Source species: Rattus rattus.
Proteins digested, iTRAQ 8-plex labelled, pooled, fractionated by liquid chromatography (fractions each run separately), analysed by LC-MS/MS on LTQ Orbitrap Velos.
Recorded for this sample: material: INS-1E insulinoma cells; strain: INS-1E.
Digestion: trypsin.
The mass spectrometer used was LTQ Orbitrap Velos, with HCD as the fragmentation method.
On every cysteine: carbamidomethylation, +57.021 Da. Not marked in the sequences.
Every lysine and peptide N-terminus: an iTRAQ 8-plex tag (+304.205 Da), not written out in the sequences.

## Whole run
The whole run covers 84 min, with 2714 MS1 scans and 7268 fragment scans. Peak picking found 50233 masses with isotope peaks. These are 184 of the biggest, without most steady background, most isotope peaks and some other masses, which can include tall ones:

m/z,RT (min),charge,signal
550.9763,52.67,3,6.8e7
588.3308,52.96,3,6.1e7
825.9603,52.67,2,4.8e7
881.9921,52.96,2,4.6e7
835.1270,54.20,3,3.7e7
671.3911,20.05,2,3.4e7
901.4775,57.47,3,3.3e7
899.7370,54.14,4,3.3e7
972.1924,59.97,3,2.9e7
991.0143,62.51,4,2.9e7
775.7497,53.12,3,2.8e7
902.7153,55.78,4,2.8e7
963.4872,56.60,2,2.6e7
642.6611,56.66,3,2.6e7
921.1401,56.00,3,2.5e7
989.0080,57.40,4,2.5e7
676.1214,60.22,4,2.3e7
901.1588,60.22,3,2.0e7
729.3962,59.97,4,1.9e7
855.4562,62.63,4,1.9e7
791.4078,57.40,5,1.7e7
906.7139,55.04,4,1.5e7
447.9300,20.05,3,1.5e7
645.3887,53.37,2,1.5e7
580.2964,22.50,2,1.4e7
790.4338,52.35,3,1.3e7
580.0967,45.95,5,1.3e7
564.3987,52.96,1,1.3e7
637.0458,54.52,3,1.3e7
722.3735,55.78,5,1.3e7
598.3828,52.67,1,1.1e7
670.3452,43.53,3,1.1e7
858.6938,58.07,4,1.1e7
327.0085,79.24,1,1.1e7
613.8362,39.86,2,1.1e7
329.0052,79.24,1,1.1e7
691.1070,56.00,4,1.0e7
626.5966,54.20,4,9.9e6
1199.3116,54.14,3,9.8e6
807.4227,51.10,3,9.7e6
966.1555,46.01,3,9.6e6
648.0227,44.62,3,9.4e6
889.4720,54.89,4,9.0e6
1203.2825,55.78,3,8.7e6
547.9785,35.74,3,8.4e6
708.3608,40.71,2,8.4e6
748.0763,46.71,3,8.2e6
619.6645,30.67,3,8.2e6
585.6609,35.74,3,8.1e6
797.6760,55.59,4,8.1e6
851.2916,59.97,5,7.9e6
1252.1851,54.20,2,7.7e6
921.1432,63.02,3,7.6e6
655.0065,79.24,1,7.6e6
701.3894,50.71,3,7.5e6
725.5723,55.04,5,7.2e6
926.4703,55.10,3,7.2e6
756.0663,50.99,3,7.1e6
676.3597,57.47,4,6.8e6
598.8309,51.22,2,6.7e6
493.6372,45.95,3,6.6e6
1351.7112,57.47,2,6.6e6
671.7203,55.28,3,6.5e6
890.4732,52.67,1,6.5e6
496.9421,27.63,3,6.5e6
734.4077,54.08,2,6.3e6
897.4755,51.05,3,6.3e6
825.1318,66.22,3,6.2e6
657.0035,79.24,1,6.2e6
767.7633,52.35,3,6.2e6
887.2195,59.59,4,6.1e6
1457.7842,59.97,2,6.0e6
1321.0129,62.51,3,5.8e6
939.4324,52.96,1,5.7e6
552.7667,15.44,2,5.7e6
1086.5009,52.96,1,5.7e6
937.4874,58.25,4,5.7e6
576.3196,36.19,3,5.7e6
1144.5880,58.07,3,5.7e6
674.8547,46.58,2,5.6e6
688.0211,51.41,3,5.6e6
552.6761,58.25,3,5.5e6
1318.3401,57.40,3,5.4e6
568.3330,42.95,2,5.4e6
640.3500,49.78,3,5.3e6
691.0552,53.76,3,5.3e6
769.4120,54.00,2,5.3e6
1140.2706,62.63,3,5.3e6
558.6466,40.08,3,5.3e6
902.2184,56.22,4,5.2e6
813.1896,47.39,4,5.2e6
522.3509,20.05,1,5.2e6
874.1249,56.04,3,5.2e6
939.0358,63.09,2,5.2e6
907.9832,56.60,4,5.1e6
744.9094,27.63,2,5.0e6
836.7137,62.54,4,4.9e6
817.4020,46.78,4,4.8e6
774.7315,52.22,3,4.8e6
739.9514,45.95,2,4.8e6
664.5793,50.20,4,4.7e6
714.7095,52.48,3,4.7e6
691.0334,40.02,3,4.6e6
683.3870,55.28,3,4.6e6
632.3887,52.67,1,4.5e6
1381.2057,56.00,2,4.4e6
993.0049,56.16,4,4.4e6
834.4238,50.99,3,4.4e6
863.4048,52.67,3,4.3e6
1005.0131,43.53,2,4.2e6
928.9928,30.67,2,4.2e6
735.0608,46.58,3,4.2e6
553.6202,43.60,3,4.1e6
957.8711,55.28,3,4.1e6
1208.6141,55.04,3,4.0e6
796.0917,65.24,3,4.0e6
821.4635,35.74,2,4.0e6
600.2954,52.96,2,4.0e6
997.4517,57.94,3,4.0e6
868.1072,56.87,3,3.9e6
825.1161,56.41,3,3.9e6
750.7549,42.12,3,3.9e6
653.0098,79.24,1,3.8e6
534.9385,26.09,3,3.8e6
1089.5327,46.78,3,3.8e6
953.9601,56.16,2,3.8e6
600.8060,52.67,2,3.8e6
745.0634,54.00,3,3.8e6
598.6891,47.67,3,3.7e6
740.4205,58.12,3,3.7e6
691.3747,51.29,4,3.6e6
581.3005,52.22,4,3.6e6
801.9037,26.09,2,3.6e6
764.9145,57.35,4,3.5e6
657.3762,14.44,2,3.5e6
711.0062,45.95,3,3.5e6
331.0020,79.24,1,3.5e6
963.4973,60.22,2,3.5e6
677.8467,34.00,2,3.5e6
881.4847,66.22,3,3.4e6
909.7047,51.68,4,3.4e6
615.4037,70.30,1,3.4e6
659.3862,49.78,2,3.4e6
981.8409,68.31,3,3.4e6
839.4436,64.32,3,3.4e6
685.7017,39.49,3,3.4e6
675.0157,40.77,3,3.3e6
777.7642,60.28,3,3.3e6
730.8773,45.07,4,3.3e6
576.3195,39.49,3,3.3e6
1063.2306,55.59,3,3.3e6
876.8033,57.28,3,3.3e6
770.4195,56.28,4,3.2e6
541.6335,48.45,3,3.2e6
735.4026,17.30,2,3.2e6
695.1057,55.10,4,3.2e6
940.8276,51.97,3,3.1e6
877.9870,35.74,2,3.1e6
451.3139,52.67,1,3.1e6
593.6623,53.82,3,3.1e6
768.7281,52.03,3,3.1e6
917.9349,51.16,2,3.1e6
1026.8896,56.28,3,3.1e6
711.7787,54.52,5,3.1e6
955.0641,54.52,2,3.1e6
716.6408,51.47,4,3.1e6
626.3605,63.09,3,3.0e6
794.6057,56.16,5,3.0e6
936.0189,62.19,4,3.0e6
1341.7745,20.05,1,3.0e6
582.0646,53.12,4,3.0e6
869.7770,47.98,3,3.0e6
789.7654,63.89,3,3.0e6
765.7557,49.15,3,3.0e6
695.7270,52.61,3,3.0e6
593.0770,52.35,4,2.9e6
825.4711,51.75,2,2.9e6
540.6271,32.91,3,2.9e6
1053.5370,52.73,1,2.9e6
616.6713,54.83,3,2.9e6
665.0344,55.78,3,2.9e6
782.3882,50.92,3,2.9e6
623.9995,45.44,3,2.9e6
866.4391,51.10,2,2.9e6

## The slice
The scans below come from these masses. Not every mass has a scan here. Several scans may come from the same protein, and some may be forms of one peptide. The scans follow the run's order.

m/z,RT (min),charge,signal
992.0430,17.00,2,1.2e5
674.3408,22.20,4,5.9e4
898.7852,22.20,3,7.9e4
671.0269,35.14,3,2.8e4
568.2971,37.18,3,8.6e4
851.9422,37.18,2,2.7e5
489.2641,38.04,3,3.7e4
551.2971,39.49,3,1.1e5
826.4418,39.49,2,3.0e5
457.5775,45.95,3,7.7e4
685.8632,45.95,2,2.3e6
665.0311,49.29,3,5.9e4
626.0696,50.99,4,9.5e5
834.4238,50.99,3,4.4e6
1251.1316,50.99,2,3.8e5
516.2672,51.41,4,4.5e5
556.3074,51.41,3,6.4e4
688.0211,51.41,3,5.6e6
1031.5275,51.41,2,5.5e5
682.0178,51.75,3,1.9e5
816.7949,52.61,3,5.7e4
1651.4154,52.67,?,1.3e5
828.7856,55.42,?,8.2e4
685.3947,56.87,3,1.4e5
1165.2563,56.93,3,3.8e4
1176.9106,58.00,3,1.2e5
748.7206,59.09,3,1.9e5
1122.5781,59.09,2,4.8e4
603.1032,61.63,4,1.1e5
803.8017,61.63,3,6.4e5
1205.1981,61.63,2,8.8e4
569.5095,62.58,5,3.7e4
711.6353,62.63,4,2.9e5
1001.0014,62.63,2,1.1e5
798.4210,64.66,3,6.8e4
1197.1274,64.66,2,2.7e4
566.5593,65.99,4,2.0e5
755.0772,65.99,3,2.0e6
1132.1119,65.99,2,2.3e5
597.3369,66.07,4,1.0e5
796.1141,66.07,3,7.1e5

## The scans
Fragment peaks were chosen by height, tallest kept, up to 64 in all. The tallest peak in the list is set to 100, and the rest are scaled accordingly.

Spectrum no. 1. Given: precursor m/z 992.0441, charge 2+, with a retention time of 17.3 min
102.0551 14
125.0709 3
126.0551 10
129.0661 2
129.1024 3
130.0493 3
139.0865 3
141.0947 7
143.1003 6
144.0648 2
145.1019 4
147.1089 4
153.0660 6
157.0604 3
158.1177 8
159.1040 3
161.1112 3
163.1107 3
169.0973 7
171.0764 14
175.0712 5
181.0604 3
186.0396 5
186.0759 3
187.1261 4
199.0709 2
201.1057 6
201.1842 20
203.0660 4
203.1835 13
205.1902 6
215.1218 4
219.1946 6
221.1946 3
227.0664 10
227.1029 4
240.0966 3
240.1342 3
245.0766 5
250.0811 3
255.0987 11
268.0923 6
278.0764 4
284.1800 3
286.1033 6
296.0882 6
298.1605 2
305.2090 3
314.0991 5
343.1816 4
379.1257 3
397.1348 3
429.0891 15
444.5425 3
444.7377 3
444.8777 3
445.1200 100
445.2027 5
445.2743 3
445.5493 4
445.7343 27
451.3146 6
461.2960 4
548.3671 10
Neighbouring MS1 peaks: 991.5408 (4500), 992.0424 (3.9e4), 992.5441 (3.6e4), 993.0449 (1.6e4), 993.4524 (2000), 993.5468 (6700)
Putative IDs: not identified

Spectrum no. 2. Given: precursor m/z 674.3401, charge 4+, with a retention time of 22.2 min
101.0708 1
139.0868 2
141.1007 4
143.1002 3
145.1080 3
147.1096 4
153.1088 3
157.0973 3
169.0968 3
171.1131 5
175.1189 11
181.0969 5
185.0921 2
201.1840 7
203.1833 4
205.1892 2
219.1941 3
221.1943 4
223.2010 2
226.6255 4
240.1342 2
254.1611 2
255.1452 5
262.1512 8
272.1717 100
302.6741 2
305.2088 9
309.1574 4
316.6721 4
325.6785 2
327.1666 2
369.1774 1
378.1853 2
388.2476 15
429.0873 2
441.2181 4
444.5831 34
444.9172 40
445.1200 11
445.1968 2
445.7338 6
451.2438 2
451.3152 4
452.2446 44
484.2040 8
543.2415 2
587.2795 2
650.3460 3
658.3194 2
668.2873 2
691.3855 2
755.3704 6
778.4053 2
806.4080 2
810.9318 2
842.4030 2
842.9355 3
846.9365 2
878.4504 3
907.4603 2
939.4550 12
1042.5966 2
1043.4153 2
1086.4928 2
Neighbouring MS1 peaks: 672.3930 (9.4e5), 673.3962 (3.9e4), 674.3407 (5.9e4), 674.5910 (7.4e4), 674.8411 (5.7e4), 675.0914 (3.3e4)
Putative IDs: {"M(ox)PTQTDEEKAPSPAAEDPR": 0.99}
From: Metastasis associated 1 family, member 3 (Mta3, A0A0G2JTK6, Rattus norvegicus)
Explained peaks: 101.0708 (imm(Q)), 141.1007 (internal-AP-CO), 157.0973 (internal-PS-CO), 169.0968 (internal-AP), 175.1189 (y1), 185.0921 (internal-PS), 240.1342 (internal-PAA), 254.1611 (y2-H2O), 255.1452 (y2-NH3), 272.1717 (y2), 305.2088 (intact tag), 309.1574 (internal-PTQ-H2O), 327.1666 (internal-PTQ), 369.1774 (internal-PAAE), 378.1853 (y7++), 452.2446 (b1), 484.2040 (internal-PAAED), 543.2415 (internal-PTQTD), 587.2795 (y5), 650.3460 (b3), 658.3194 (y6), 691.3855 (internal-EEK), 755.3704 (y7), 778.4053 (b4), 806.4080 (internal-DEEK), 842.4030 (y8), 842.9355 (b9++), 878.4504 (b10++), 939.4550 (y9)

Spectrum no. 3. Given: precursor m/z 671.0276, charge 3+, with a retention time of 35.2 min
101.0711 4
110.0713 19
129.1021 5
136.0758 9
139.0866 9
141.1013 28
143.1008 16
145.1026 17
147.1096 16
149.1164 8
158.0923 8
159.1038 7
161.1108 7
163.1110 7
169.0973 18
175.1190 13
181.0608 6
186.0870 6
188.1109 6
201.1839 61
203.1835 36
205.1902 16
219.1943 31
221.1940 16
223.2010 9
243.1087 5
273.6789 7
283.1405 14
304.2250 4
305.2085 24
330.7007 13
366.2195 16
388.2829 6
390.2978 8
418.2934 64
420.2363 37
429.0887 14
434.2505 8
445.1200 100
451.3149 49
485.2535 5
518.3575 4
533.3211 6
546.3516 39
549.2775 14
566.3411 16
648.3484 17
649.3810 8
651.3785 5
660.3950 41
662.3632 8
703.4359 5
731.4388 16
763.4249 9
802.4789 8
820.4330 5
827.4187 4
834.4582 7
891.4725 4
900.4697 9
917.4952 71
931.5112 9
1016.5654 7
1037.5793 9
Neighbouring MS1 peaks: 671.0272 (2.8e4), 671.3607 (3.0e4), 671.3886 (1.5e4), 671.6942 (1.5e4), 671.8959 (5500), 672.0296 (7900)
Putative IDs: {"LQNAADVPANM(ox)DK": 0.99}
From: Cytosolic purine 5'-nucleotidase (Nt5c2, D3ZMY7, Rattus norvegicus)
Explained peaks: 101.0711 (imm(Q)), 283.1405 (internal-PAN), 305.2085 (intact tag), 390.2978 (a1), 418.2934 (b1), 451.3149 (y1), 518.3575 (a2), 546.3516 (b2), 566.3411 (y2), 649.3810 (y3-CH4SO), 660.3950 (b3), 703.4359 (a4), 731.4388 (b4), 763.4249 (y4-CH4SO), 827.4187 (y4), 834.4582 (y5-CH4SO), 900.4697 (b6-NH3), 917.4952 (b6), 931.5112 (y6-CH4SO), 1016.5654 (b7)

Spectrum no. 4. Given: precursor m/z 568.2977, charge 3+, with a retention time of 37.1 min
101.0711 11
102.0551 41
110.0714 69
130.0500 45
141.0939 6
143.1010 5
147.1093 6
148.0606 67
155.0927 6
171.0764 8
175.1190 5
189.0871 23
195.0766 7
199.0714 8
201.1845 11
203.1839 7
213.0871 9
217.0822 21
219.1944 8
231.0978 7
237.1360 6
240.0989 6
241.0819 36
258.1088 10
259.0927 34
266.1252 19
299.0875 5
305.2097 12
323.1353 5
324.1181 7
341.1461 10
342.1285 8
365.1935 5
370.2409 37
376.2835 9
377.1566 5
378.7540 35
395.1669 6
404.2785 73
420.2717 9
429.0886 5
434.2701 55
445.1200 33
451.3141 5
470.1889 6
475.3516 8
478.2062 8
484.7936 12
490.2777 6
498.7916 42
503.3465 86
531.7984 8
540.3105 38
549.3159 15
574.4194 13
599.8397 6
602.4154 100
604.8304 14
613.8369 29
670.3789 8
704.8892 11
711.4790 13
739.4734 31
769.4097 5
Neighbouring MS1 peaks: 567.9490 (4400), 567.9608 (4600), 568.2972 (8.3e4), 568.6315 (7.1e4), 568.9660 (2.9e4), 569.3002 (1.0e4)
Putative IDs: {"VVVHQETEISEE": 0.99}
From: Protein 4.1 (Epb41, A6ISR5, Rattus norvegicus)
Explained peaks: 101.0711 (imm(Q)), 102.0551 (imm(E)), 110.0714 (imm(H)), 130.0500 (y1-H2O), 148.0606 (y1), 189.0871 (internal-SE-CO), 199.0714 (internal-SE-H2O), 213.0871 (internal-ET-H2O), 217.0822 (internal-SE), 231.0978 (internal-ET), 237.1360 (internal-VH), 240.0989 (internal-QE-H2O), 258.1088 (internal-QE), 259.0927 (y2-H2O), 266.1252 (internal-HQ), 305.2097 (intact tag), 365.1935 (internal-VHQ), 370.2409 (b4++), 376.2835 (a1), 377.1566 (internal-HQE-H2O), 395.1669 (internal-HQE), 404.2785 (b1), 434.2701 (b5++), 475.3516 (a2), 490.2777 (b6-NH3++), 498.7916 (b6++), 503.3465 (b2), 540.3105 (b7-H2O++), 549.3159 (b7++), 574.4194 (a3), 602.4154 (b3), 604.8304 (b8-H2O++), 613.8369 (b8++), 670.3789 (b9++), 704.8892 (b10-H2O++), 711.4790 (a4), 739.4734 (b4), 769.4097 (b11-H2O++)

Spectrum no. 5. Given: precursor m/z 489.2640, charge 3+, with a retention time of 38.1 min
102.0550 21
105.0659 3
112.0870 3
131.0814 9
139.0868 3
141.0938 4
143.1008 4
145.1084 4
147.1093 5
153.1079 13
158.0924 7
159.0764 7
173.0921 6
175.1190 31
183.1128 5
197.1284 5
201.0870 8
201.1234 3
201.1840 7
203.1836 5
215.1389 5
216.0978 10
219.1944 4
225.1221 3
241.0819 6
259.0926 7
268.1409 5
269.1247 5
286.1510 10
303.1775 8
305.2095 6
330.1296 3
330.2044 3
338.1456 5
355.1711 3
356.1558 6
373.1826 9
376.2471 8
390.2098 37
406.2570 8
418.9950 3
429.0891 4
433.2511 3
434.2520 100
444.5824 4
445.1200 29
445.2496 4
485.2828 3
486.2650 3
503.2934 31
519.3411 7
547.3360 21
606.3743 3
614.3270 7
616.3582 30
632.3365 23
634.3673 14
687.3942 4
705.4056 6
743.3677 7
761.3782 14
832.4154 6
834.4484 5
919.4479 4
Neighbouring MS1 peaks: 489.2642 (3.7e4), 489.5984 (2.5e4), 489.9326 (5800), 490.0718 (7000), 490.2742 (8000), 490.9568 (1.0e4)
Putative IDs: {"ELSAEELSQR": 0.99}
From: Eukaryotic translation initiation factor 4 gamma, 3 (Predicted), isoform CRA_b (Eif4g3_predicted, A6ITF6, Rattus norvegicus)
Explained peaks: 102.0550 (imm(E)), 112.0870 (imm(R-NH3)), 131.0814 (internal-SA-CO), 158.0924 (y1-NH3), 159.0764 (internal-SA), 173.0921 (internal-AE-CO), 175.1190 (y1), 183.1128 (internal-LS-H2O), 201.0870 (internal-AE), 201.1234 (internal-LS), 216.0978 (internal-SQ), 241.0819 (internal-EE-H2O), 259.0926 (internal-EE), 286.1510 (y2-NH3), 303.1775 (y2), 305.2095 (intact tag), 330.1296 (internal-AEE), 373.1826 (y3-NH3), 390.2098 (y3), 406.2570 (a1), 434.2520 (b1), 485.2828 (y4-H2O), 486.2650 (y4-NH3), 503.2934 (y4), 519.3411 (a2), 547.3360 (b2), 606.3743 (a3), 614.3270 (y5-H2O), 616.3582 (b3-H2O), 632.3365 (y5), 634.3673 (b3), 687.3942 (b4-H2O), 705.4056 (b4), 743.3677 (y6-H2O), 761.3782 (y6), 832.4154 (y7), 834.4484 (b5), 919.4479 (y8)

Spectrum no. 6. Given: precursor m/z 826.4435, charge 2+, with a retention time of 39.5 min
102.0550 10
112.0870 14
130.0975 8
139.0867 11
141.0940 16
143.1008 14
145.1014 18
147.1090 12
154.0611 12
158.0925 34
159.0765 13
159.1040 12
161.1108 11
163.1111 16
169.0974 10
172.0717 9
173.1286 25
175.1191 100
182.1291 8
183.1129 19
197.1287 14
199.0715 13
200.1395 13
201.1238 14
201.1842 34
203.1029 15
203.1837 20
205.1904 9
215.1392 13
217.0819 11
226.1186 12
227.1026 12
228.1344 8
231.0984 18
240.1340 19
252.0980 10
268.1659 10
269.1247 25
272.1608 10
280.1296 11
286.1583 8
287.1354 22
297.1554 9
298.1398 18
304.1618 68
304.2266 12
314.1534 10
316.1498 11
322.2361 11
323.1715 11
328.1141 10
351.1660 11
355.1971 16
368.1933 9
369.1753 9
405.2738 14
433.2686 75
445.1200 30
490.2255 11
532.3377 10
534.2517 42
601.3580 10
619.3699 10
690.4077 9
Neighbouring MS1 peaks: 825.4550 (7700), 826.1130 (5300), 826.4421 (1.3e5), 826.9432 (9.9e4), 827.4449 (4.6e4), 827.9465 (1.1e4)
Putative IDs: {"QVSALTVDTEER": 0.99}
From: Eukaryotic translation initiation factor 4 gamma, 3 (Predicted), isoform CRA_b (Eif4g3_predicted, A6ITF6, Rattus norvegicus)
Explained peaks: 102.0550 (imm(E)), 112.0870 (imm(R-NH3)), 158.0925 (y1-NH3), 175.1191 (y1), 272.1608 (internal-SAL), 287.1354 (y2-NH3), 298.1398 (internal-TVD-H2O), 304.1618 (y2), 316.1498 (internal-TVD), 405.2738 (a1), 433.2686 (b1), 532.3377 (b2), 534.2517 (y4), 601.3580 (b3-H2O), 619.3699 (b3), 690.4077 (b4)

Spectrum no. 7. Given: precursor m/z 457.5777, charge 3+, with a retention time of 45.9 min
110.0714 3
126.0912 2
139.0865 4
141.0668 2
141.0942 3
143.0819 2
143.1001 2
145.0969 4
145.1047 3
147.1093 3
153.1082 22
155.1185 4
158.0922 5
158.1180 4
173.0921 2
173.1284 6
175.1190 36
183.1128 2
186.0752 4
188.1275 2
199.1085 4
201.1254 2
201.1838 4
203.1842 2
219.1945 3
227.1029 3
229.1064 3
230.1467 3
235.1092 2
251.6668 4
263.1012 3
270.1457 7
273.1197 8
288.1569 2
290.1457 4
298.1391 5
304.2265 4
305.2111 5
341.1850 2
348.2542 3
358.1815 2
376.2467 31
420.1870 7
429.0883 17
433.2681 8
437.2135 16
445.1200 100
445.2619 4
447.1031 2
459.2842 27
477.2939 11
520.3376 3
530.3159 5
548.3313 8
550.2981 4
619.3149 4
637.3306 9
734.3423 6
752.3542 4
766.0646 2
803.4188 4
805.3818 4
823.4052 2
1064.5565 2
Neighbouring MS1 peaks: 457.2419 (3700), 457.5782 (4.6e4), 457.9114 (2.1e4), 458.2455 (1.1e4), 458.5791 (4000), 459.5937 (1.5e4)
Putative IDs: {"ATAADSLFDR": 0.99}
From: DENN domain containing 4C (Dennd4c, A0ABK0L1E9, Rattus norvegicus)
Explained peaks: 143.0819 (internal-AA), 145.0969 (internal-TA-CO), 158.0922 (y1-NH3), 173.0921 (internal-TA), 173.1284 (internal-SL-CO), 175.1190 (y1), 183.1128 (internal-SL-H2O), 201.1254 (internal-SL), 235.1092 (internal-FD-CO), 263.1012 (internal-FD), 273.1197 (y2-NH3), 290.1457 (y2), 305.2111 (intact tag), 348.2542 (a1), 376.2467 (b1), 420.1870 (y3-NH3), 437.2135 (y3), 459.2842 (b2-H2O), 477.2939 (b2), 520.3376 (a3), 530.3159 (b3-H2O), 548.3313 (b3), 550.2981 (y4), 619.3149 (y5-H2O), 637.3306 (y5), 734.3423 (y6-H2O), 752.3542 (y6), 803.4188 (b6-H2O), 805.3818 (y7-H2O), 823.4052 (y7)

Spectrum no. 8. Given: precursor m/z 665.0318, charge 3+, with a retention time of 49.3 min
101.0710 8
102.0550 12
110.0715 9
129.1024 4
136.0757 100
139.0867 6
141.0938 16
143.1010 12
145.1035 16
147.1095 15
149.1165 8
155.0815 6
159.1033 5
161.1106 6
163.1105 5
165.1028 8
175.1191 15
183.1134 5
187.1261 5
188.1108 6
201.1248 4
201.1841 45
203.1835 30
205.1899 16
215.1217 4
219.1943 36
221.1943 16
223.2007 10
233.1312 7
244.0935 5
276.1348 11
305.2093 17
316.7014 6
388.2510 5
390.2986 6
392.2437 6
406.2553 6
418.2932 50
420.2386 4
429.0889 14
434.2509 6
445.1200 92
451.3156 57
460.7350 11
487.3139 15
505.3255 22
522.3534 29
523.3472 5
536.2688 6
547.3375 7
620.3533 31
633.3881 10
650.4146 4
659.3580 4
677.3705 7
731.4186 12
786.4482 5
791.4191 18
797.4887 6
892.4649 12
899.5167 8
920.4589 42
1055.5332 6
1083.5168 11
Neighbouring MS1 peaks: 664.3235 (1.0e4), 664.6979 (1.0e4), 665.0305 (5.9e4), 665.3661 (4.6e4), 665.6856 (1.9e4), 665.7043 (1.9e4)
Putative IDs: {"LSDGNEYLFQAK": 0.99}
From: Spectrin beta chain (Sptbn1, A6JQC5, Rattus norvegicus)
Explained peaks: 101.0710 (imm(Q)), 102.0550 (imm(E)), 136.0757 (imm(Y)), 244.0935 (internal-NE), 276.1348 (internal-FQ), 305.2093 (intact tag), 390.2986 (a1), 418.2932 (b1), 451.3156 (y1), 487.3139 (b2-H2O), 505.3255 (b2), 522.3534 (y2), 620.3533 (b3), 633.3881 (y3-NH3), 650.4146 (y3), 659.3580 (precursor-NH3+++), 677.3705 (b4), 791.4191 (b5), 797.4887 (y4), 892.4649 (a6), 920.4589 (b6), 1055.5332 (a7), 1083.5168 (b7)

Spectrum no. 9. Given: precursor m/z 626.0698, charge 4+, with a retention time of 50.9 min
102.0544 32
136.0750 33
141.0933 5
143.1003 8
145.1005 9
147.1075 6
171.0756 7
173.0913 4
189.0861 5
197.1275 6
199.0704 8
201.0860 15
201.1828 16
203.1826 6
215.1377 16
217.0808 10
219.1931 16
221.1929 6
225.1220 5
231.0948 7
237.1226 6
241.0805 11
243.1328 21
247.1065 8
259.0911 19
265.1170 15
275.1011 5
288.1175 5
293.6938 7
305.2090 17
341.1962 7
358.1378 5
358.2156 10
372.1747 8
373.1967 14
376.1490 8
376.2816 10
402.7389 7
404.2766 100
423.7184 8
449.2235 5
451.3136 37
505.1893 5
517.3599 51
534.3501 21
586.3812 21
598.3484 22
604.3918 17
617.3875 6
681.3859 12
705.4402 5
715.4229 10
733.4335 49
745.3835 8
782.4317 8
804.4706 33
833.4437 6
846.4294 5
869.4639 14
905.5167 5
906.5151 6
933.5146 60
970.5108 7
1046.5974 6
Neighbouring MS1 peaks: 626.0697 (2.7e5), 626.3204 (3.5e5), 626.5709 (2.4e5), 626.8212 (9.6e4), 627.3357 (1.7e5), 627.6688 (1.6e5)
Putative IDs: {"VISEAELEEYTSTM(ox)M(ox)K": 0.99}
From: Secretagogin (Scgn, F1LN07, Rattus norvegicus)
Explained peaks: 102.0544 (imm(E)), 136.0750 (imm(Y)), 171.0756 (internal-TS-H2O), 173.0913 (internal-EA-CO), 189.0861 (internal-TS), 199.0704 (internal-SE-H2O), 201.0860 (internal-EA), 215.1377 (internal-EL-CO), 217.0808 (internal-SE), 225.1220 (internal-EL-H2O), 231.0948 (internal-EE-CO), 237.1226 (internal-YT-CO), 241.0805 (internal-EE-H2O), 243.1328 (internal-EL), 247.1065 (internal-YT-H2O), 259.0911 (internal-EE), 265.1170 (internal-YT), 288.1175 (internal-SEA), 305.2090 (intact tag), 341.1962 (y3-CH4SO++), 372.1747 (internal-ELE), 373.1967 (y3++), 376.2816 (a1), 404.2766 (b1), 423.7184 (y4++), 451.3136 (y1), 517.3599 (b2), 534.3501 (y2-CH4SO), 586.3812 (b3-H2O), 598.3484 (y2), 604.3918 (b3), 681.3859 (y3-CH4SO), 705.4402 (a4), 715.4229 (b4-H2O), 733.4335 (b4), 745.3835 (y3), 782.4317 (y4-CH4SO), 804.4706 (b5), 846.4294 (y4), 869.4639 (y5-CH4SO), 905.5167 (a6), 906.5151 (a6 isotope), 933.5146 (b6), 970.5108 (y6-CH4SO), 1046.5974 (b7)

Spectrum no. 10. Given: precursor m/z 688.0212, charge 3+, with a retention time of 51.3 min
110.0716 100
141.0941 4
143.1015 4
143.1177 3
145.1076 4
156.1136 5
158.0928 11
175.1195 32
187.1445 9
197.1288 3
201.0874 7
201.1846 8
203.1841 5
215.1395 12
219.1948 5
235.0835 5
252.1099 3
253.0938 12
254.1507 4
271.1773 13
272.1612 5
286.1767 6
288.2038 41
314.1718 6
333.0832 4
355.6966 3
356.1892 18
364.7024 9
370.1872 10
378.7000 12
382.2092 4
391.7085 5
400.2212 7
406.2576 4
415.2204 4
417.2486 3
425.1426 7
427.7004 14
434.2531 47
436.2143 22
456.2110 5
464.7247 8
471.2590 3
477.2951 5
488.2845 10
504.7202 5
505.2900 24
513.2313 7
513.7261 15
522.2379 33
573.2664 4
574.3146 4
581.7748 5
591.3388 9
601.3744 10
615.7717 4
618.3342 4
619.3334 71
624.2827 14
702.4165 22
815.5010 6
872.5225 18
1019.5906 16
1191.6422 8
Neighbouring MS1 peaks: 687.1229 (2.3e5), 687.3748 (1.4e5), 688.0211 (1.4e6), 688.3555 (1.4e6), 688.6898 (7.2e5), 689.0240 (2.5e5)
Putative IDs: {"EANHDGDFGITLAELR": 0.99}
From: Plasma membrane calcium-transporting ATPase 1 (Atp2b1, P11505, Rattus norvegicus)
Explained peaks: 110.0716 (imm(H)), 158.0928 (y1-NH3), 175.1195 (y1), 187.1445 (internal-IT-CO), 197.1288 (internal-IT-H2O), 201.0874 (internal-AE), 215.1395 (internal-IT), 252.1099 (internal-NH), 253.0938 (internal-HD), 254.1507 (internal-GIT-H2O), 271.1773 (y2-NH3), 272.1612 (internal-GIT), 286.1767 (internal-TLA), 288.2038 (y2), 314.1718 (internal-LAE), 370.1872 (b4-NH3++), 378.7000 (b4++), 400.2212 (y3-NH3), 406.2576 (a1), 415.2204 (internal-TLAE), 417.2486 (y3), 425.1426 (internal-HDGD), 427.7004 (b5-NH3++), 434.2531 (b1), 436.2143 (b5++), 456.2110 (b6-NH3++), 464.7247 (b6++), 471.2590 (y4-NH3), 477.2951 (a2), 488.2845 (y4), 505.2900 (b2), 513.2313 (b7-H2O++), 513.7261 (b7-NH3++), 522.2379 (b7++), 591.3388 (a3), 601.3744 (y5), 615.7717 (b9-NH3++), 619.3334 (b3), 624.2827 (b9++), 702.4165 (y6), 815.5010 (y7), 872.5225 (y8), 1019.5906 (y9), 1191.6422 (y11)

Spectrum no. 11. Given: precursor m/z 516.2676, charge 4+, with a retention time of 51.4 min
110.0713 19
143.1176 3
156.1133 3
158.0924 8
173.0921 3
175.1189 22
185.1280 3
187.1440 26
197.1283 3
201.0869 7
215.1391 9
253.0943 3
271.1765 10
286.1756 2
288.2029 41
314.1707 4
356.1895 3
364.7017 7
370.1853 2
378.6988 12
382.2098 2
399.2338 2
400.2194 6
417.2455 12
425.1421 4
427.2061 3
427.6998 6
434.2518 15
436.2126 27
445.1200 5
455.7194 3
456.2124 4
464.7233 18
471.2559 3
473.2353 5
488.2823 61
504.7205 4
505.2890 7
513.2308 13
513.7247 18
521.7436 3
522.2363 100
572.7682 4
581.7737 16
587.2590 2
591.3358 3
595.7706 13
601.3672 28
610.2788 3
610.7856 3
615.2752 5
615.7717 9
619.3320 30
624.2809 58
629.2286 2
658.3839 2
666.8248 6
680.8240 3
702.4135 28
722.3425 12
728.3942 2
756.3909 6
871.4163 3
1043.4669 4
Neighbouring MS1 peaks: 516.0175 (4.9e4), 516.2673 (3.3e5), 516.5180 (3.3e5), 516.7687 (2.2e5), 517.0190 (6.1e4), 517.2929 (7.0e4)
Same neutral mass as scan 10, in a different charge state and at about the same time. The peaks in common include that scan's b7++, b9++, y1, y2, y3, y4, y5 and y6.
Putative IDs: {"EANHDGDFGITLAELR": 0.99}
From: Plasma membrane calcium-transporting ATPase 1 (Atp2b1, P11505, Rattus norvegicus)
Explained peaks: 110.0713 (imm(H)), 158.0924 (y1-NH3), 173.0921 (internal-AE-CO), 175.1189 (y1), 185.1280 (internal-LA), 187.1440 (internal-IT-CO), 197.1283 (internal-IT-H2O), 201.0869 (internal-AE), 215.1391 (internal-IT), 253.0943 (internal-HD), 271.1765 (y2-NH3), 286.1756 (internal-TLA), 288.2029 (y2), 314.1707 (internal-LAE), 370.1853 (b4-NH3++), 378.6988 (b4++), 399.2338 (y3-H2O), 400.2194 (y3-NH3), 417.2455 (y3), 425.1421 (internal-HDGD), 427.2061 (b5-H2O++), 427.6998 (b5-NH3++), 434.2518 (b1), 436.2126 (b5++), 455.7194 (b6-H2O++), 456.2124 (b6-NH3++), 464.7233 (b6++), 471.2559 (y4-NH3), 488.2823 (y4), 505.2890 (b2), 513.2308 (b7-H2O++), 513.7247 (b7-NH3++), 522.2363 (b7++), 587.2590 (b8-NH3++), 591.3358 (a3), 595.7706 (b8++), 601.3672 (y5), 615.2752 (b9-H2O++), 615.7717 (b9-NH3++), 619.3320 (b3), 624.2809 (b9++), 680.8240 (b10++), 702.4135 (y6), 728.3942 (a4), 756.3909 (b4), 871.4163 (b5), 1043.4669 (b7)

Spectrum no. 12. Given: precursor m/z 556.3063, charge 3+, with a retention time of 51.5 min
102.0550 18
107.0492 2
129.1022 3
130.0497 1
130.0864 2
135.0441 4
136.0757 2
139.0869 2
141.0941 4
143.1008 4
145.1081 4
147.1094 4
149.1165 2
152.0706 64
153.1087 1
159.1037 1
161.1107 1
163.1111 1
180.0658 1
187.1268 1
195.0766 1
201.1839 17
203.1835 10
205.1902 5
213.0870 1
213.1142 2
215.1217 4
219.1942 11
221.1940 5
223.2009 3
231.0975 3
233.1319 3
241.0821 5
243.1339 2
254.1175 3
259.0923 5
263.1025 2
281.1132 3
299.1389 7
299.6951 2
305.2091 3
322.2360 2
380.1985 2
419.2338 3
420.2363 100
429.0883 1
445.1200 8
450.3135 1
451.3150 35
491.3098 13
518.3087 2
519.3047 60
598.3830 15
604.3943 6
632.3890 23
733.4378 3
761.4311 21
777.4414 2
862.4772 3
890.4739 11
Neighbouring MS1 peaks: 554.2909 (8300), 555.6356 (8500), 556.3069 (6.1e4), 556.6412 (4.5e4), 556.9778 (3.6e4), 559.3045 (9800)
Putative IDs: unassigned

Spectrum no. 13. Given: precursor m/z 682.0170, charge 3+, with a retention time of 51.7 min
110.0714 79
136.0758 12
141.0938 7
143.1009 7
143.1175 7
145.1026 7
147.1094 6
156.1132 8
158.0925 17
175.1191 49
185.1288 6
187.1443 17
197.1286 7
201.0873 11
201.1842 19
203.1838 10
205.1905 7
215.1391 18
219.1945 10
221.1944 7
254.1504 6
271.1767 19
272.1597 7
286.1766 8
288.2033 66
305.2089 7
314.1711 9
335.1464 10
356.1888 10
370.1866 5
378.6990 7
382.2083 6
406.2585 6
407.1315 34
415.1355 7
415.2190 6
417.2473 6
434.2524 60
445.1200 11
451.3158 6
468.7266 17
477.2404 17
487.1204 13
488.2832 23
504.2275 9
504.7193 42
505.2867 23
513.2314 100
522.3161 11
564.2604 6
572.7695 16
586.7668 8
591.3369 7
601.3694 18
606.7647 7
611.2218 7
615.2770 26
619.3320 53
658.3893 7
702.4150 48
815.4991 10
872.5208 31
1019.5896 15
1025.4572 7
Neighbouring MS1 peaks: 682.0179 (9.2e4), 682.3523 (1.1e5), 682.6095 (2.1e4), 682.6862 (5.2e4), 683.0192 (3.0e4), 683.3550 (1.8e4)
Putative IDs: {"EANHDGD(-h2o)FGITLAELR": 0.45, "EANHD(-h2o)GDFGITLAELR": 0.45}
From: Plasma membrane calcium-transporting ATPase 1 (Atp2b1, P11505, Rattus norvegicus)
Explained peaks (top candidate): 110.0714 (imm(H)), 158.0925 (y1-NH3), 175.1191 (y1), 185.1288 (internal-LA), 187.1443 (internal-IT-CO), 197.1286 (internal-IT-H2O), 201.0873 (internal-AE), 215.1391 (internal-IT), 254.1504 (internal-GIT-H2O), 271.1767 (y2-NH3), 272.1597 (internal-GIT), 286.1766 (internal-TLA), 288.2033 (y2), 305.2089 (intact tag), 314.1711 (internal-LAE), 370.1866 (b4-NH3++), 378.6990 (b4++), 406.2585 (a1), 407.1315 (internal-HDGD(-h2o)), 415.2190 (internal-TLAE), 417.2473 (y3), 434.2524 (b1), 488.2832 (y4), 504.2275 (b7-H2O++), 504.7193 (b7-NH3++), 505.2867 (b2), 513.2314 (b7++), 586.7668 (b8++), 591.3369 (a3), 601.3694 (y5), 606.7647 (b9-NH3++), 615.2770 (b9++), 619.3320 (b3), 702.4150 (y6), 815.4991 (y7), 872.5208 (y8), 1019.5896 (y9), 1025.4572 (b7)

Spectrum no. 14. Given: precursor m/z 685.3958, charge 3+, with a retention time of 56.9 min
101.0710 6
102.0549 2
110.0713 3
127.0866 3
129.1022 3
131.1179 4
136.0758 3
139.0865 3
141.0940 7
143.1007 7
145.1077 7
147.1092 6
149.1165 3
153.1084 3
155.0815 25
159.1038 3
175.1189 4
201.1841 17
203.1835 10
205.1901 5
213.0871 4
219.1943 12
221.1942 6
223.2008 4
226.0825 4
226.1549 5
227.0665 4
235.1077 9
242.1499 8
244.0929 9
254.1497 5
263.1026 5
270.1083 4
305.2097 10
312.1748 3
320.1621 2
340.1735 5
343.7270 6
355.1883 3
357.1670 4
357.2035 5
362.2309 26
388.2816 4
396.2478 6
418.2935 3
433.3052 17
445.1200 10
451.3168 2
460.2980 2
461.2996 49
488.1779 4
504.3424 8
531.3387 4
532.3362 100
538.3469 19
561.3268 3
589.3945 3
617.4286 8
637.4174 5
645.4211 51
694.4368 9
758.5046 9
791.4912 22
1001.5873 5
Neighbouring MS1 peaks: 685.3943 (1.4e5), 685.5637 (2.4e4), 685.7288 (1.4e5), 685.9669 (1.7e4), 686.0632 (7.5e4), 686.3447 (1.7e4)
Putative IDs: {"GVAILQDFDPGVKS": 0.99}
From: Ankyrin repeat domain-containing protein 16 (Ankrd16, Q499M5, Rattus norvegicus)
Explained peaks: 101.0710 (imm(Q)), 127.0866 (internal-PG-CO), 155.0815 (internal-PG), 213.0871 (internal-DP), 235.1077 (internal-DF-CO), 242.1499 (internal-LQ), 244.0929 (internal-QD), 254.1497 (internal-PGV), 263.1026 (internal-DF), 270.1083 (internal-DPG), 305.2097 (intact tag), 362.2309 (b1), 396.2478 (y5++), 433.3052 (a2), 461.2996 (b2), 504.3424 (a3), 532.3362 (b3), 538.3469 (y2), 589.3945 (internal-GVK), 617.4286 (a4), 637.4174 (y3), 645.4211 (b4), 694.4368 (y4), 758.5046 (b5), 791.4912 (y5), 1001.5873 (b7)

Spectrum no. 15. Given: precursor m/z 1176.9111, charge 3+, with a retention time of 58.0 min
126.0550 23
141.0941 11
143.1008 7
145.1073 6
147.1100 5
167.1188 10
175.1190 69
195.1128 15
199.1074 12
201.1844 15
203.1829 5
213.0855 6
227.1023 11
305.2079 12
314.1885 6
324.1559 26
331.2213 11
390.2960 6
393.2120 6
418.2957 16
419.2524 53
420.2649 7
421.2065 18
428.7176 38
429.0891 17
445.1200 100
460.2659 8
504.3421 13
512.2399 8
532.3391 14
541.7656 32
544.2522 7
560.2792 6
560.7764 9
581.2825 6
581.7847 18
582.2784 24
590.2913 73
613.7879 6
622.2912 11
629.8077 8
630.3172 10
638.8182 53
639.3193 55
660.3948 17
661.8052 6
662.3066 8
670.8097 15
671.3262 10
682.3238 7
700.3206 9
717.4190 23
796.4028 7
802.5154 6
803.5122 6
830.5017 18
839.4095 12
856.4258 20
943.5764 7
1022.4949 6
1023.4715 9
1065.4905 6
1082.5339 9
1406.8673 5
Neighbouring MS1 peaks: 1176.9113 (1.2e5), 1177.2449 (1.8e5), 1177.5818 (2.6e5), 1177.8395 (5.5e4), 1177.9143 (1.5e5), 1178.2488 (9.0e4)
Putative IDs: {"NLQGLLQMAITAGSEEPDPPPEPM(diox)SEERR": 0.20, "NLQGLLQM(diox)AITAGSEEPDPPPEPMSEERR": 0.15, "something unlisted": 0.65}
From: Hsp70-binding protein 1 (Hspbp1, Q6IMX7, Rattus norvegicus), if the peptide is right
Explained peaks (top candidate): 175.1190 (y1), 305.2079 (intact tag), 314.1885 (y2-NH3), 324.1559 (internal-PPE), 331.2213 (y2), 419.2524 (b1), 421.2065 (internal-PPPE), 460.2659 (y3), 504.3421 (a2), 532.3391 (b2), 660.3948 (b3), 717.4190 (b4), 802.5154 (a5), 803.5122 (a5 isotope), 830.5017 (b5), 943.5764 (b6), 1065.4905 (y8)

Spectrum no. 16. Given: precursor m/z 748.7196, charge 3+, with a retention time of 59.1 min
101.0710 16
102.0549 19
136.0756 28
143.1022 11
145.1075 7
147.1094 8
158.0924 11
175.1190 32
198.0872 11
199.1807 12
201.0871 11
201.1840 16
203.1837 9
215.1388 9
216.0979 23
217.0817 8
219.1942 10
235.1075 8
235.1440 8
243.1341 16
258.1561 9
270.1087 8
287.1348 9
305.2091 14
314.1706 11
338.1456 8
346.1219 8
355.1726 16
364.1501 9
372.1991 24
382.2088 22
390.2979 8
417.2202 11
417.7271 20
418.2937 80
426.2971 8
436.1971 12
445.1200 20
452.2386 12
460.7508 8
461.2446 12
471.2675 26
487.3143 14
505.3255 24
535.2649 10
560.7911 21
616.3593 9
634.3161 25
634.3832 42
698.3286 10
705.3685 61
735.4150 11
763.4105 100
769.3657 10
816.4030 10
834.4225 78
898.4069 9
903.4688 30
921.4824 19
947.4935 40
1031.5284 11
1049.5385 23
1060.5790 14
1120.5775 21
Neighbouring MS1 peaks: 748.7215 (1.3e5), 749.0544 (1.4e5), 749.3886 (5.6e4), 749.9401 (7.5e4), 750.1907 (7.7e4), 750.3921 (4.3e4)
Putative IDs: {"LSEEASQALIEAYVNM(ox)R": 0.99}
From: DNA replication licensing factor MCM4 (Mcm4, A6JSR9, Rattus norvegicus)
Explained peaks: 101.0710 (imm(Q)), 102.0549 (imm(E)), 136.0756 (imm(Y)), 158.0924 (y1-NH3), 175.1190 (y1), 198.0872 (internal-SQ-H2O), 201.0871 (internal-EA), 215.1388 (internal-IE-CO), 216.0979 (internal-SQ), 217.0817 (internal-SE), 235.1075 (internal-AY), 243.1341 (internal-IE), 258.1561 (y2-CH4SO), 287.1348 (internal-ASQ), 305.2091 (intact tag), 314.1706 (internal-IEA), 346.1219 (internal-SEE), 364.1501 (internal-EAY), 372.1991 (y3-CH4SO), 390.2979 (a1), 418.2937 (b1), 436.1971 (y3), 471.2675 (y4-CH4SO), 487.3143 (b2-H2O), 505.3255 (b2), 535.2649 (y4), 616.3593 (b3-H2O), 698.3286 (y5), 705.3685 (y6-CH4SO), 735.4150 (a4), 763.4105 (b4), 769.3657 (y6), 898.4069 (y7), 903.4688 (b6-H2O), 921.4824 (b6), 947.4935 (y8-CH4SO), 1031.5284 (b7-H2O), 1049.5385 (b7), 1060.5790 (y9-CH4SO), 1120.5775 (b8)

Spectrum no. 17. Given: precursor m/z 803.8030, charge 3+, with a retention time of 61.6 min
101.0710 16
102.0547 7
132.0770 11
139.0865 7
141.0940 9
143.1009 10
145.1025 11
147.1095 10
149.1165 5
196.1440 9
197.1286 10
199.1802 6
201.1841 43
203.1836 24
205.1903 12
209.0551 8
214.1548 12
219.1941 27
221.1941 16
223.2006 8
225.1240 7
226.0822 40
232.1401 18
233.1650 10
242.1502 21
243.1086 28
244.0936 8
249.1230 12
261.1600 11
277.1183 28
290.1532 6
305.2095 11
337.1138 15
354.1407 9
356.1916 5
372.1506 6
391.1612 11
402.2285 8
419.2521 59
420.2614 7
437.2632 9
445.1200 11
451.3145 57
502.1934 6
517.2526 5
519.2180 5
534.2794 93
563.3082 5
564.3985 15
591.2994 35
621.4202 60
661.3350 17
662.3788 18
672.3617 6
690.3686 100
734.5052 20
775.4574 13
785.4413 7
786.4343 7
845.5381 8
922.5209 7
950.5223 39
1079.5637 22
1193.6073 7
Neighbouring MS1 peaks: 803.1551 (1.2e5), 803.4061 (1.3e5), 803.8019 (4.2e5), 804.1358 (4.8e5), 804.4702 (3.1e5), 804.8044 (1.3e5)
Putative IDs: {"NN(deam)GVLFENQLLQIGLK": 0.98}
From: AP-2 complex subunit alpha-2 (Ap2a2, P18484, Rattus norvegicus)
Explained peaks: 101.0710 (imm(Q)), 102.0547 (imm(E)), 214.1548 (internal-QL-CO), 226.0822 (internal-EN-H2O), 233.1650 (internal-LF-CO), 242.1502 (internal-QL), 243.1086 (internal-NQ), 244.0936 (internal-EN), 249.1230 (internal-FE-CO), 261.1600 (internal-LF), 277.1183 (internal-FE), 305.2095 (intact tag), 354.1407 (internal-ENQ-H2O), 356.1916 (internal-NQL), 372.1506 (internal-ENQ), 391.1612 (internal-FEN), 419.2521 (b1), 420.2614 (b1 isotope), 451.3145 (y1), 517.2526 (b2-NH3), 519.2180 (internal-FENQ), 534.2794 (b2), 563.3082 (a3), 564.3985 (y2), 591.2994 (b3), 621.4202 (y3), 662.3788 (a4), 672.3617 (b4-H2O), 690.3686 (b4), 734.5052 (y4), 785.4413 (b5-H2O), 786.4343 (b5-NH3), 845.5381 (y5-NH3), 922.5209 (a6), 950.5223 (b6), 1079.5637 (b7), 1193.6073 (b8)

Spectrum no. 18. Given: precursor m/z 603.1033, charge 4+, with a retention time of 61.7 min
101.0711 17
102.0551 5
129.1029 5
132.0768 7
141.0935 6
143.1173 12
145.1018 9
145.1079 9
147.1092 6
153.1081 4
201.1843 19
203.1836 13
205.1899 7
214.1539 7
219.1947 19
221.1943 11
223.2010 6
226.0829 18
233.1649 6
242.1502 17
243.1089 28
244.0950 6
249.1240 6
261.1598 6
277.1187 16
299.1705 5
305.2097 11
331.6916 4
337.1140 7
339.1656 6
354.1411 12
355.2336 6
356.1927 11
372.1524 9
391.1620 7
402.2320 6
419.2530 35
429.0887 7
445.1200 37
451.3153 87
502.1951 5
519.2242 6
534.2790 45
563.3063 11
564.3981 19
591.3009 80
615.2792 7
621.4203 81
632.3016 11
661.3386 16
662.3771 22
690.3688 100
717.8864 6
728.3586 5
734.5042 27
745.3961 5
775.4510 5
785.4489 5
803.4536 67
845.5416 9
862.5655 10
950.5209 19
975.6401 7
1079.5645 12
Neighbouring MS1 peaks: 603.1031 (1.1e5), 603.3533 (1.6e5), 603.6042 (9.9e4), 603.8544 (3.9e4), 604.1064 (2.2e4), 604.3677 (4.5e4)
Same neutral mass as scan 17, at another charge and at about the same time. The peaks in common include that scan's b3, b4, b6, b7, y1, y2, y3 and y4.
Putative IDs: {"NN(deam)GVLFENQLLQIGLK": 0.98}
From: AP-2 complex subunit alpha-2 (Ap2a2, P18484, Rattus norvegicus)
Explained peaks: 101.0711 (imm(Q)), 102.0551 (imm(E)), 214.1539 (internal-QL-CO), 226.0829 (internal-EN-H2O), 233.1649 (internal-LF-CO), 242.1502 (internal-QL), 243.1089 (internal-NQ), 244.0950 (internal-EN), 249.1240 (internal-FE-CO), 261.1598 (internal-LF), 277.1187 (internal-FE), 299.1705 (internal-QIG), 305.2097 (intact tag), 354.1411 (internal-ENQ-H2O), 355.2336 (internal-QLL), 356.1927 (internal-NQL), 372.1524 (internal-ENQ), 391.1620 (internal-FEN), 419.2530 (b1), 451.3153 (y1), 519.2242 (internal-FENQ), 534.2790 (b2), 563.3063 (a3), 564.3981 (y2), 591.3009 (b3), 621.4203 (y3), 662.3771 (a4), 690.3688 (b4), 734.5042 (y4), 775.4510 (a5), 785.4489 (b5-H2O), 803.4536 (b5), 845.5416 (y5-NH3), 862.5655 (y5), 950.5209 (b6), 975.6401 (y6), 1079.5645 (b7)

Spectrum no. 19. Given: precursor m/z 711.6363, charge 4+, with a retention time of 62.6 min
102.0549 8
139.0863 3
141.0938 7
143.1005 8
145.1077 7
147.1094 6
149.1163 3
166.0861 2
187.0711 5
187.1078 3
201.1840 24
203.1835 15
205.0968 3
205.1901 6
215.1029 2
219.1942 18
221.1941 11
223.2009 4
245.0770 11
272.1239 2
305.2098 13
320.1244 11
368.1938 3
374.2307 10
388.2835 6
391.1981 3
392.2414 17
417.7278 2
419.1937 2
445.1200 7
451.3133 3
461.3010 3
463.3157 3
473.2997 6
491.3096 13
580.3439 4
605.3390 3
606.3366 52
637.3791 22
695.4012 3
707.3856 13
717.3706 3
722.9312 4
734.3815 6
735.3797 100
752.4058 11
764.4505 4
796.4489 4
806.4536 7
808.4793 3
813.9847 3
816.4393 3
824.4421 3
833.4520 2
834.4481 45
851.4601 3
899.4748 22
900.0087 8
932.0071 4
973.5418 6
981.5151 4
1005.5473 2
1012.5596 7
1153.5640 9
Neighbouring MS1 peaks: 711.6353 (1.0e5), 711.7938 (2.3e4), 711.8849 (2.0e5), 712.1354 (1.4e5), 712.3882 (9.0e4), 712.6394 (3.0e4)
Putative IDs: {"SVDEVFGDVM(ox)KIFDKEG": 0.99}
From: UMP-CMP kinase (Cmpk1, Q4KM73, Rattus norvegicus)
Explained peaks: 102.0549 (imm(E)), 187.0711 (y2-H2O), 187.1078 (internal-VD-CO), 205.0968 (internal-FG), 215.1029 (internal-VD), 245.0770 (internal-DE), 272.1239 (internal-GDV), 305.2098 (intact tag), 320.1244 (internal-FGD), 368.1938 (y4-NH3++), 392.2414 (b1), 419.1937 (internal-VFGD), 463.3157 (a2), 473.2997 (b2-H2O), 491.3096 (b2), 580.3439 (internal-M(ox)K), 606.3366 (b3), 637.3791 (y3), 695.4012 (internal-FDK), 707.3856 (a4), 717.3706 (b4-H2O), 722.9312 (y7++), 735.3797 (b4), 752.4058 (y4), 764.4505 (y8-CH4SO++), 796.4489 (y8++), 806.4536 (a5), 808.4793 (internal-KIFD), 816.4393 (b5-H2O), 824.4421 (internal-FDKE), 834.4481 (b5), 899.4748 (y5), 900.0087 (y11-CH4SO++), 932.0071 (y11++), 973.5418 (y12-CH4SO++), 981.5151 (b6), 1005.5473 (y12++), 1012.5596 (y6), 1153.5640 (b8)

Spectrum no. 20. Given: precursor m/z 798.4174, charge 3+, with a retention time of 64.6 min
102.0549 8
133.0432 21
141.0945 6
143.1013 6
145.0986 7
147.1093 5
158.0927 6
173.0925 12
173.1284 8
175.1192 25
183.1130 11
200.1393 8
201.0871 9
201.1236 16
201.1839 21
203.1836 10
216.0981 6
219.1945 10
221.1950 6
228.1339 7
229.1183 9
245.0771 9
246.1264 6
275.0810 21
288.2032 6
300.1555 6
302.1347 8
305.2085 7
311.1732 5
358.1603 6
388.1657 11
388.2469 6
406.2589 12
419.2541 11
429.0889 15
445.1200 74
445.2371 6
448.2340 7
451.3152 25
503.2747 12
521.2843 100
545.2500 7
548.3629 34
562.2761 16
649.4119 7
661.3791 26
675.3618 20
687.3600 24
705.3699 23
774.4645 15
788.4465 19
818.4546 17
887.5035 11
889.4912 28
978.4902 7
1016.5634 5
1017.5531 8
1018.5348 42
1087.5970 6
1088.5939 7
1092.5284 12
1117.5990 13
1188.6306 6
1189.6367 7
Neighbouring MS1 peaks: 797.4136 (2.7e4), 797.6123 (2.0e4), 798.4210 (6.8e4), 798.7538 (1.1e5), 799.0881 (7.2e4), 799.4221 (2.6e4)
Putative IDs: {"TDPSLCNITAEVLLNCLR": 0.99}
From: HECT domain E3 ubiquitin protein ligase 4 (Hectd4, A0A8I5ZZM0, Rattus norvegicus)
Explained peaks: 102.0549 (imm(E)), 133.0432 (imm(C(cam))), 158.0927 (y1-NH3), 175.1192 (y1), 288.2032 (y2), 300.1555 (internal-AEV), 302.1347 (internal-TAE), 305.2085 (intact tag), 388.1657 (internal-LCN), 406.2589 (b1), 448.2340 (y3), 503.2747 (b2-H2O), 521.2843 (b2), 545.2500 (y4-NH3), 562.2761 (y4), 675.3618 (y5), 687.3600 (b4-H2O), 705.3699 (b4), 788.4465 (y6), 818.4546 (b5), 887.5035 (y7), 978.4902 (b6), 1016.5634 (y8), 1087.5970 (y9), 1088.5939 (y9 isotope), 1092.5284 (b7), 1188.6306 (y10), 1189.6367 (y10 isotope)

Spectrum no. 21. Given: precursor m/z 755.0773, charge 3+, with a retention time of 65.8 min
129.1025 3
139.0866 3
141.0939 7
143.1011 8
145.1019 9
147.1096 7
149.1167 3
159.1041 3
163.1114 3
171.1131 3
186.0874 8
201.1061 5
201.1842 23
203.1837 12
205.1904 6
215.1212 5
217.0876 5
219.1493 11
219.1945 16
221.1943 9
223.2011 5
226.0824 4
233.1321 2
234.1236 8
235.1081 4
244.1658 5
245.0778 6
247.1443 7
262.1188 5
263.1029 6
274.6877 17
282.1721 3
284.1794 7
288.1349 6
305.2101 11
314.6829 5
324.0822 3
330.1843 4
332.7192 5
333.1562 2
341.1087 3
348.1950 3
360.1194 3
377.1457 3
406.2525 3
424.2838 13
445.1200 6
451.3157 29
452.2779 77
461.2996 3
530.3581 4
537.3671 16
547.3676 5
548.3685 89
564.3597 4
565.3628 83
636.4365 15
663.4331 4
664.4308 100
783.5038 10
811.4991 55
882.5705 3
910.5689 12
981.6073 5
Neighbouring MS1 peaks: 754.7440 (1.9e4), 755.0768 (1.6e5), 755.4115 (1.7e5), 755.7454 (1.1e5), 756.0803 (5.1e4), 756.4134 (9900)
Putative IDs: {"FLVFVANFDENDPK": 0.99}
From: Rab GDP dissociation inhibitor alpha (Gdi1, P50398, Rattus norvegicus)
Explained peaks: 171.1131 (internal-VA), 186.0874 (internal-AN), 219.1493 (internal-VF-CO), 234.1236 (internal-NF-CO), 235.1081 (internal-FD-CO), 245.0778 (internal-DE), 247.1443 (internal-VF), 262.1188 (internal-NF), 263.1029 (internal-FD), 274.6877 (y2++), 305.2101 (intact tag), 333.1562 (internal-ANF), 377.1457 (internal-NFD), 424.2838 (a1), 451.3157 (y1), 452.2779 (b1), 530.3581 (y2-H2O), 537.3671 (a2), 548.3685 (y2), 565.3628 (b2), 636.4365 (a3), 664.4308 (b3), 783.5038 (a4), 811.4991 (b4), 882.5705 (a5), 910.5689 (b5), 981.6073 (b6)

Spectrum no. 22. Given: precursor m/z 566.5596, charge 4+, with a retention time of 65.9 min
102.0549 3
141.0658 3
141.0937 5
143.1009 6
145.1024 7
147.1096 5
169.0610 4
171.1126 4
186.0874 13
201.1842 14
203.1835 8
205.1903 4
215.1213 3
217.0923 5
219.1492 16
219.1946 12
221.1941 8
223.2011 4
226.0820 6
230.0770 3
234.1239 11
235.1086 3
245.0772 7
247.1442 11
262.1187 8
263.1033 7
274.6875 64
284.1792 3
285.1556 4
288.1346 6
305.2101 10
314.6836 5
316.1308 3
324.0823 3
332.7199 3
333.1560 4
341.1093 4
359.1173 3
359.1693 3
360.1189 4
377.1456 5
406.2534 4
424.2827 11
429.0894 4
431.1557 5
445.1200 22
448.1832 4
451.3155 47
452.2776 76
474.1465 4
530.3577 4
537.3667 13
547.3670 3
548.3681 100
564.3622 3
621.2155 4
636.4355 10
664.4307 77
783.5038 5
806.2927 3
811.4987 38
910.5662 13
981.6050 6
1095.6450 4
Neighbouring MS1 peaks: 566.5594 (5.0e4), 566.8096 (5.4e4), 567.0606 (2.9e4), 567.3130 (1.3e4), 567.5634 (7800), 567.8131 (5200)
Same neutral mass as scan 21, at another charge and at about the same time. Recurring here: scan 21's b1, b3, b4, b5, b6, y1, y2 and y2++.
Putative IDs: {"FLVFVANFDENDPK": 0.99}
From: Rab GDP dissociation inhibitor alpha (Gdi1, P50398, Rattus norvegicus)
Explained peaks: 102.0549 (imm(E)), 171.1126 (internal-VA), 186.0874 (internal-AN), 219.1492 (internal-VF-CO), 230.0770 (internal-ND), 234.1239 (internal-NF-CO), 235.1086 (internal-FD-CO), 245.0772 (internal-DE), 247.1442 (internal-VF), 262.1187 (internal-NF), 263.1033 (internal-FD), 274.6875 (y2++), 285.1556 (internal-VAN), 305.2101 (intact tag), 333.1560 (internal-ANF), 341.1093 (internal-DEN-H2O), 359.1173 (internal-DEN), 377.1456 (internal-NFD), 424.2827 (a1), 448.1832 (internal-ANFD), 451.3155 (y1), 452.2776 (b1), 474.1465 (internal-DEND), 530.3577 (y2-H2O), 537.3667 (a2), 548.3681 (y2), 636.4355 (a3), 664.4307 (b3), 783.5038 (a4), 811.4987 (b4), 910.5662 (b5), 981.6050 (b6), 1095.6450 (b7)

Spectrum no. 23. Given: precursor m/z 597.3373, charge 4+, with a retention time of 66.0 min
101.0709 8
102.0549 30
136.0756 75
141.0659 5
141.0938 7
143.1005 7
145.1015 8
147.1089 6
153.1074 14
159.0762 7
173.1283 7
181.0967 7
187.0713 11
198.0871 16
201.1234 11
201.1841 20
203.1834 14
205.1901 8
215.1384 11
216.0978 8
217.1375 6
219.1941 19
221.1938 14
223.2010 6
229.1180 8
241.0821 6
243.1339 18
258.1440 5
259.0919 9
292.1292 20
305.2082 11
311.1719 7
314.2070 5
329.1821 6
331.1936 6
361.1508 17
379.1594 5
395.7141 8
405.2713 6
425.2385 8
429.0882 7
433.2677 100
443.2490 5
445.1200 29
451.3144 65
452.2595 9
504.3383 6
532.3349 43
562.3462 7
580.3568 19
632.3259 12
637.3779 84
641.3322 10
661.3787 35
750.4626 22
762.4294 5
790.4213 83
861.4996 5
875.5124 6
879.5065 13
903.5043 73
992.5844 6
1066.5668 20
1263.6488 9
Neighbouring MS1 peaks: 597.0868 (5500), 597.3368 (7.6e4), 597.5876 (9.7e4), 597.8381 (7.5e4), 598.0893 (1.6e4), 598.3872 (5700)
Putative IDs: {"QVEELYQSLLELGEK": 0.99}
From: Spectrin alpha chain, non-erythrocytic 1 (Sptan1, P16086, Rattus norvegicus)
Explained peaks: 101.0709 (imm(Q)), 102.0549 (imm(E)), 136.0756 (imm(Y)), 159.0762 (internal-GE-CO), 173.1283 (internal-SL-CO), 187.0713 (internal-GE), 198.0871 (internal-QS-H2O), 201.1234 (internal-SL), 215.1384 (internal-EL-CO), 216.0978 (internal-QS), 229.1180 (internal-VE), 241.0821 (internal-EE-H2O), 243.1339 (internal-EL), 259.0919 (internal-EE), 292.1292 (internal-YQ), 305.2082 (intact tag), 311.1719 (internal-QSL-H2O), 314.2070 (internal-SLL), 329.1821 (internal-QSL), 361.1508 (internal-YQS-H2O), 379.1594 (internal-YQS), 405.2713 (a1), 433.2677 (b1), 443.2490 (internal-SLLE), 451.3144 (y1), 504.3383 (a2), 532.3349 (b2), 562.3462 (y2-H2O), 580.3568 (y2), 637.3779 (y3), 661.3787 (b3), 750.4626 (y4), 762.4294 (a4), 790.4213 (b4), 861.4996 (y5-H2O), 875.5124 (a5), 879.5065 (y5), 903.5043 (b5), 992.5844 (y6), 1066.5668 (b6), 1263.6488 (b8-H2O)

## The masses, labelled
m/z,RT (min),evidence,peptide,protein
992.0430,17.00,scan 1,unlabelled,-
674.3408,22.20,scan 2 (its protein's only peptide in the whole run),M(ox)PTQTDEEKAPSPAAEDPR,Mta3 (rests on one peptide)
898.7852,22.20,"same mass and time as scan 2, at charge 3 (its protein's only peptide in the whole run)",M(ox)PTQTDEEKAPSPAAEDPR,Mta3 (rests on one peptide)
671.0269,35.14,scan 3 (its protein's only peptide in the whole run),LQNAADVPANM(ox)DK,Nt5c2 (rests on one peptide)
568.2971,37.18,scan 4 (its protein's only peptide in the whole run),VVVHQETEISEE,Epb41 (rests on one peptide)
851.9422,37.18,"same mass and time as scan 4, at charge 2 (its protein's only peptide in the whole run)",VVVHQETEISEE,Epb41 (rests on one peptide)
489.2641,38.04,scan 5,ELSAEELSQR,"Eukaryotic translation initiation factor 4 gamma, 3 (Predicted), isoform CRA_b (A6ITF6)"
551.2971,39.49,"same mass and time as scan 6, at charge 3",QVSALTVDTEER,"Eukaryotic translation initiation factor 4 gamma, 3 (Predicted), isoform CRA_b (A6ITF6)"
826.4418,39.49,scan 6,QVSALTVDTEER,"Eukaryotic translation initiation factor 4 gamma, 3 (Predicted), isoform CRA_b (A6ITF6)"
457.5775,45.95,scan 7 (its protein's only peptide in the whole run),ATAADSLFDR,Dennd4c (rests on one peptide)
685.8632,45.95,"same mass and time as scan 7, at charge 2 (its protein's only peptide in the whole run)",ATAADSLFDR,Dennd4c (rests on one peptide)
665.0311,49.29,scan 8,LSDGNEYLFQAK,Sptbn1
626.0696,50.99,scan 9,VISEAELEEYTSTM(ox)M(ox)K,Scgn
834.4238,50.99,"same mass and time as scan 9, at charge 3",VISEAELEEYTSTM(ox)M(ox)K,Scgn
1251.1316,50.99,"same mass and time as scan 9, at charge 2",VISEAELEEYTSTM(ox)M(ox)K,Scgn
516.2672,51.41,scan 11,EANHDGDFGITLAELR,Atp2b1
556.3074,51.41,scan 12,unlabelled,-
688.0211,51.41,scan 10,EANHDGDFGITLAELR,Atp2b1
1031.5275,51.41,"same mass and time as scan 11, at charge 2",EANHDGDFGITLAELR,Atp2b1
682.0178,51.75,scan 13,EANHDGD(-h2o)FGITLAELR (site uncertain),Atp2b1
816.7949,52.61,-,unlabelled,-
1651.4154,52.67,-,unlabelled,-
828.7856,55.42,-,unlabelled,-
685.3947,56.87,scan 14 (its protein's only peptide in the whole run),GVAILQDFDPGVKS,Ankrd16 (rests on one peptide)
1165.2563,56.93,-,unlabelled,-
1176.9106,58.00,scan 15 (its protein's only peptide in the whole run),NLQGLLQMAITAGSEEPDPPPEPM(diox)SEERR (only a guess),"Hspbp1, if the peptide is right (rests on one peptide)"
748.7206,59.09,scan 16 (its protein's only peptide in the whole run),LSEEASQALIEAYVNM(ox)R,Mcm4 (rests on one peptide)
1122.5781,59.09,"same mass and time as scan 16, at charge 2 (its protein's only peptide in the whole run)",LSEEASQALIEAYVNM(ox)R,Mcm4 (rests on one peptide)
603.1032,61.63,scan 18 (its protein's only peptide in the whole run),NN(deam)GVLFENQLLQIGLK,Ap2a2 (rests on one peptide)
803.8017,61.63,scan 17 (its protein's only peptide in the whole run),NN(deam)GVLFENQLLQIGLK,Ap2a2 (rests on one peptide)
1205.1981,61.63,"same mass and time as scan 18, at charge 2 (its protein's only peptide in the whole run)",NN(deam)GVLFENQLLQIGLK,Ap2a2 (rests on one peptide)
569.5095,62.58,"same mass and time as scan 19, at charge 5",SVDEVFGDVM(ox)KIFDKEG,Cmpk1
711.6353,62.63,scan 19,SVDEVFGDVM(ox)KIFDKEG,Cmpk1
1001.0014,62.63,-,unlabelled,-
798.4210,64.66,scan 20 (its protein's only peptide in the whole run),TDPSLCNITAEVLLNCLR,Hectd4 (rests on one peptide)
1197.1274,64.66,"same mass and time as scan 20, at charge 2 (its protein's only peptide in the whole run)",TDPSLCNITAEVLLNCLR,Hectd4 (rests on one peptide)
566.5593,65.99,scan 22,FLVFVANFDENDPK,Gdi1
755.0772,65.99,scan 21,FLVFVANFDENDPK,Gdi1
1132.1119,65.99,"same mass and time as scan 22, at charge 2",FLVFVANFDENDPK,Gdi1
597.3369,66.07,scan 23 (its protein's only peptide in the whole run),QVEELYQSLLELGEK,Sptan1 (rests on one peptide)
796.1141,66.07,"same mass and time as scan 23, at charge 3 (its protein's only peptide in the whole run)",QVEELYQSLLELGEK,Sptan1 (rests on one peptide)

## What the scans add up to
- Scans 5 and 6: 2 peptides of Eukaryotic translation initiation factor 4 gamma, 3 (Predicted), isoform CRA_b (Eif4g3_predicted, A6ITF6, Rattus norvegicus). These scans cover residues 770-781 and 1361-1370 of its 1526 residues.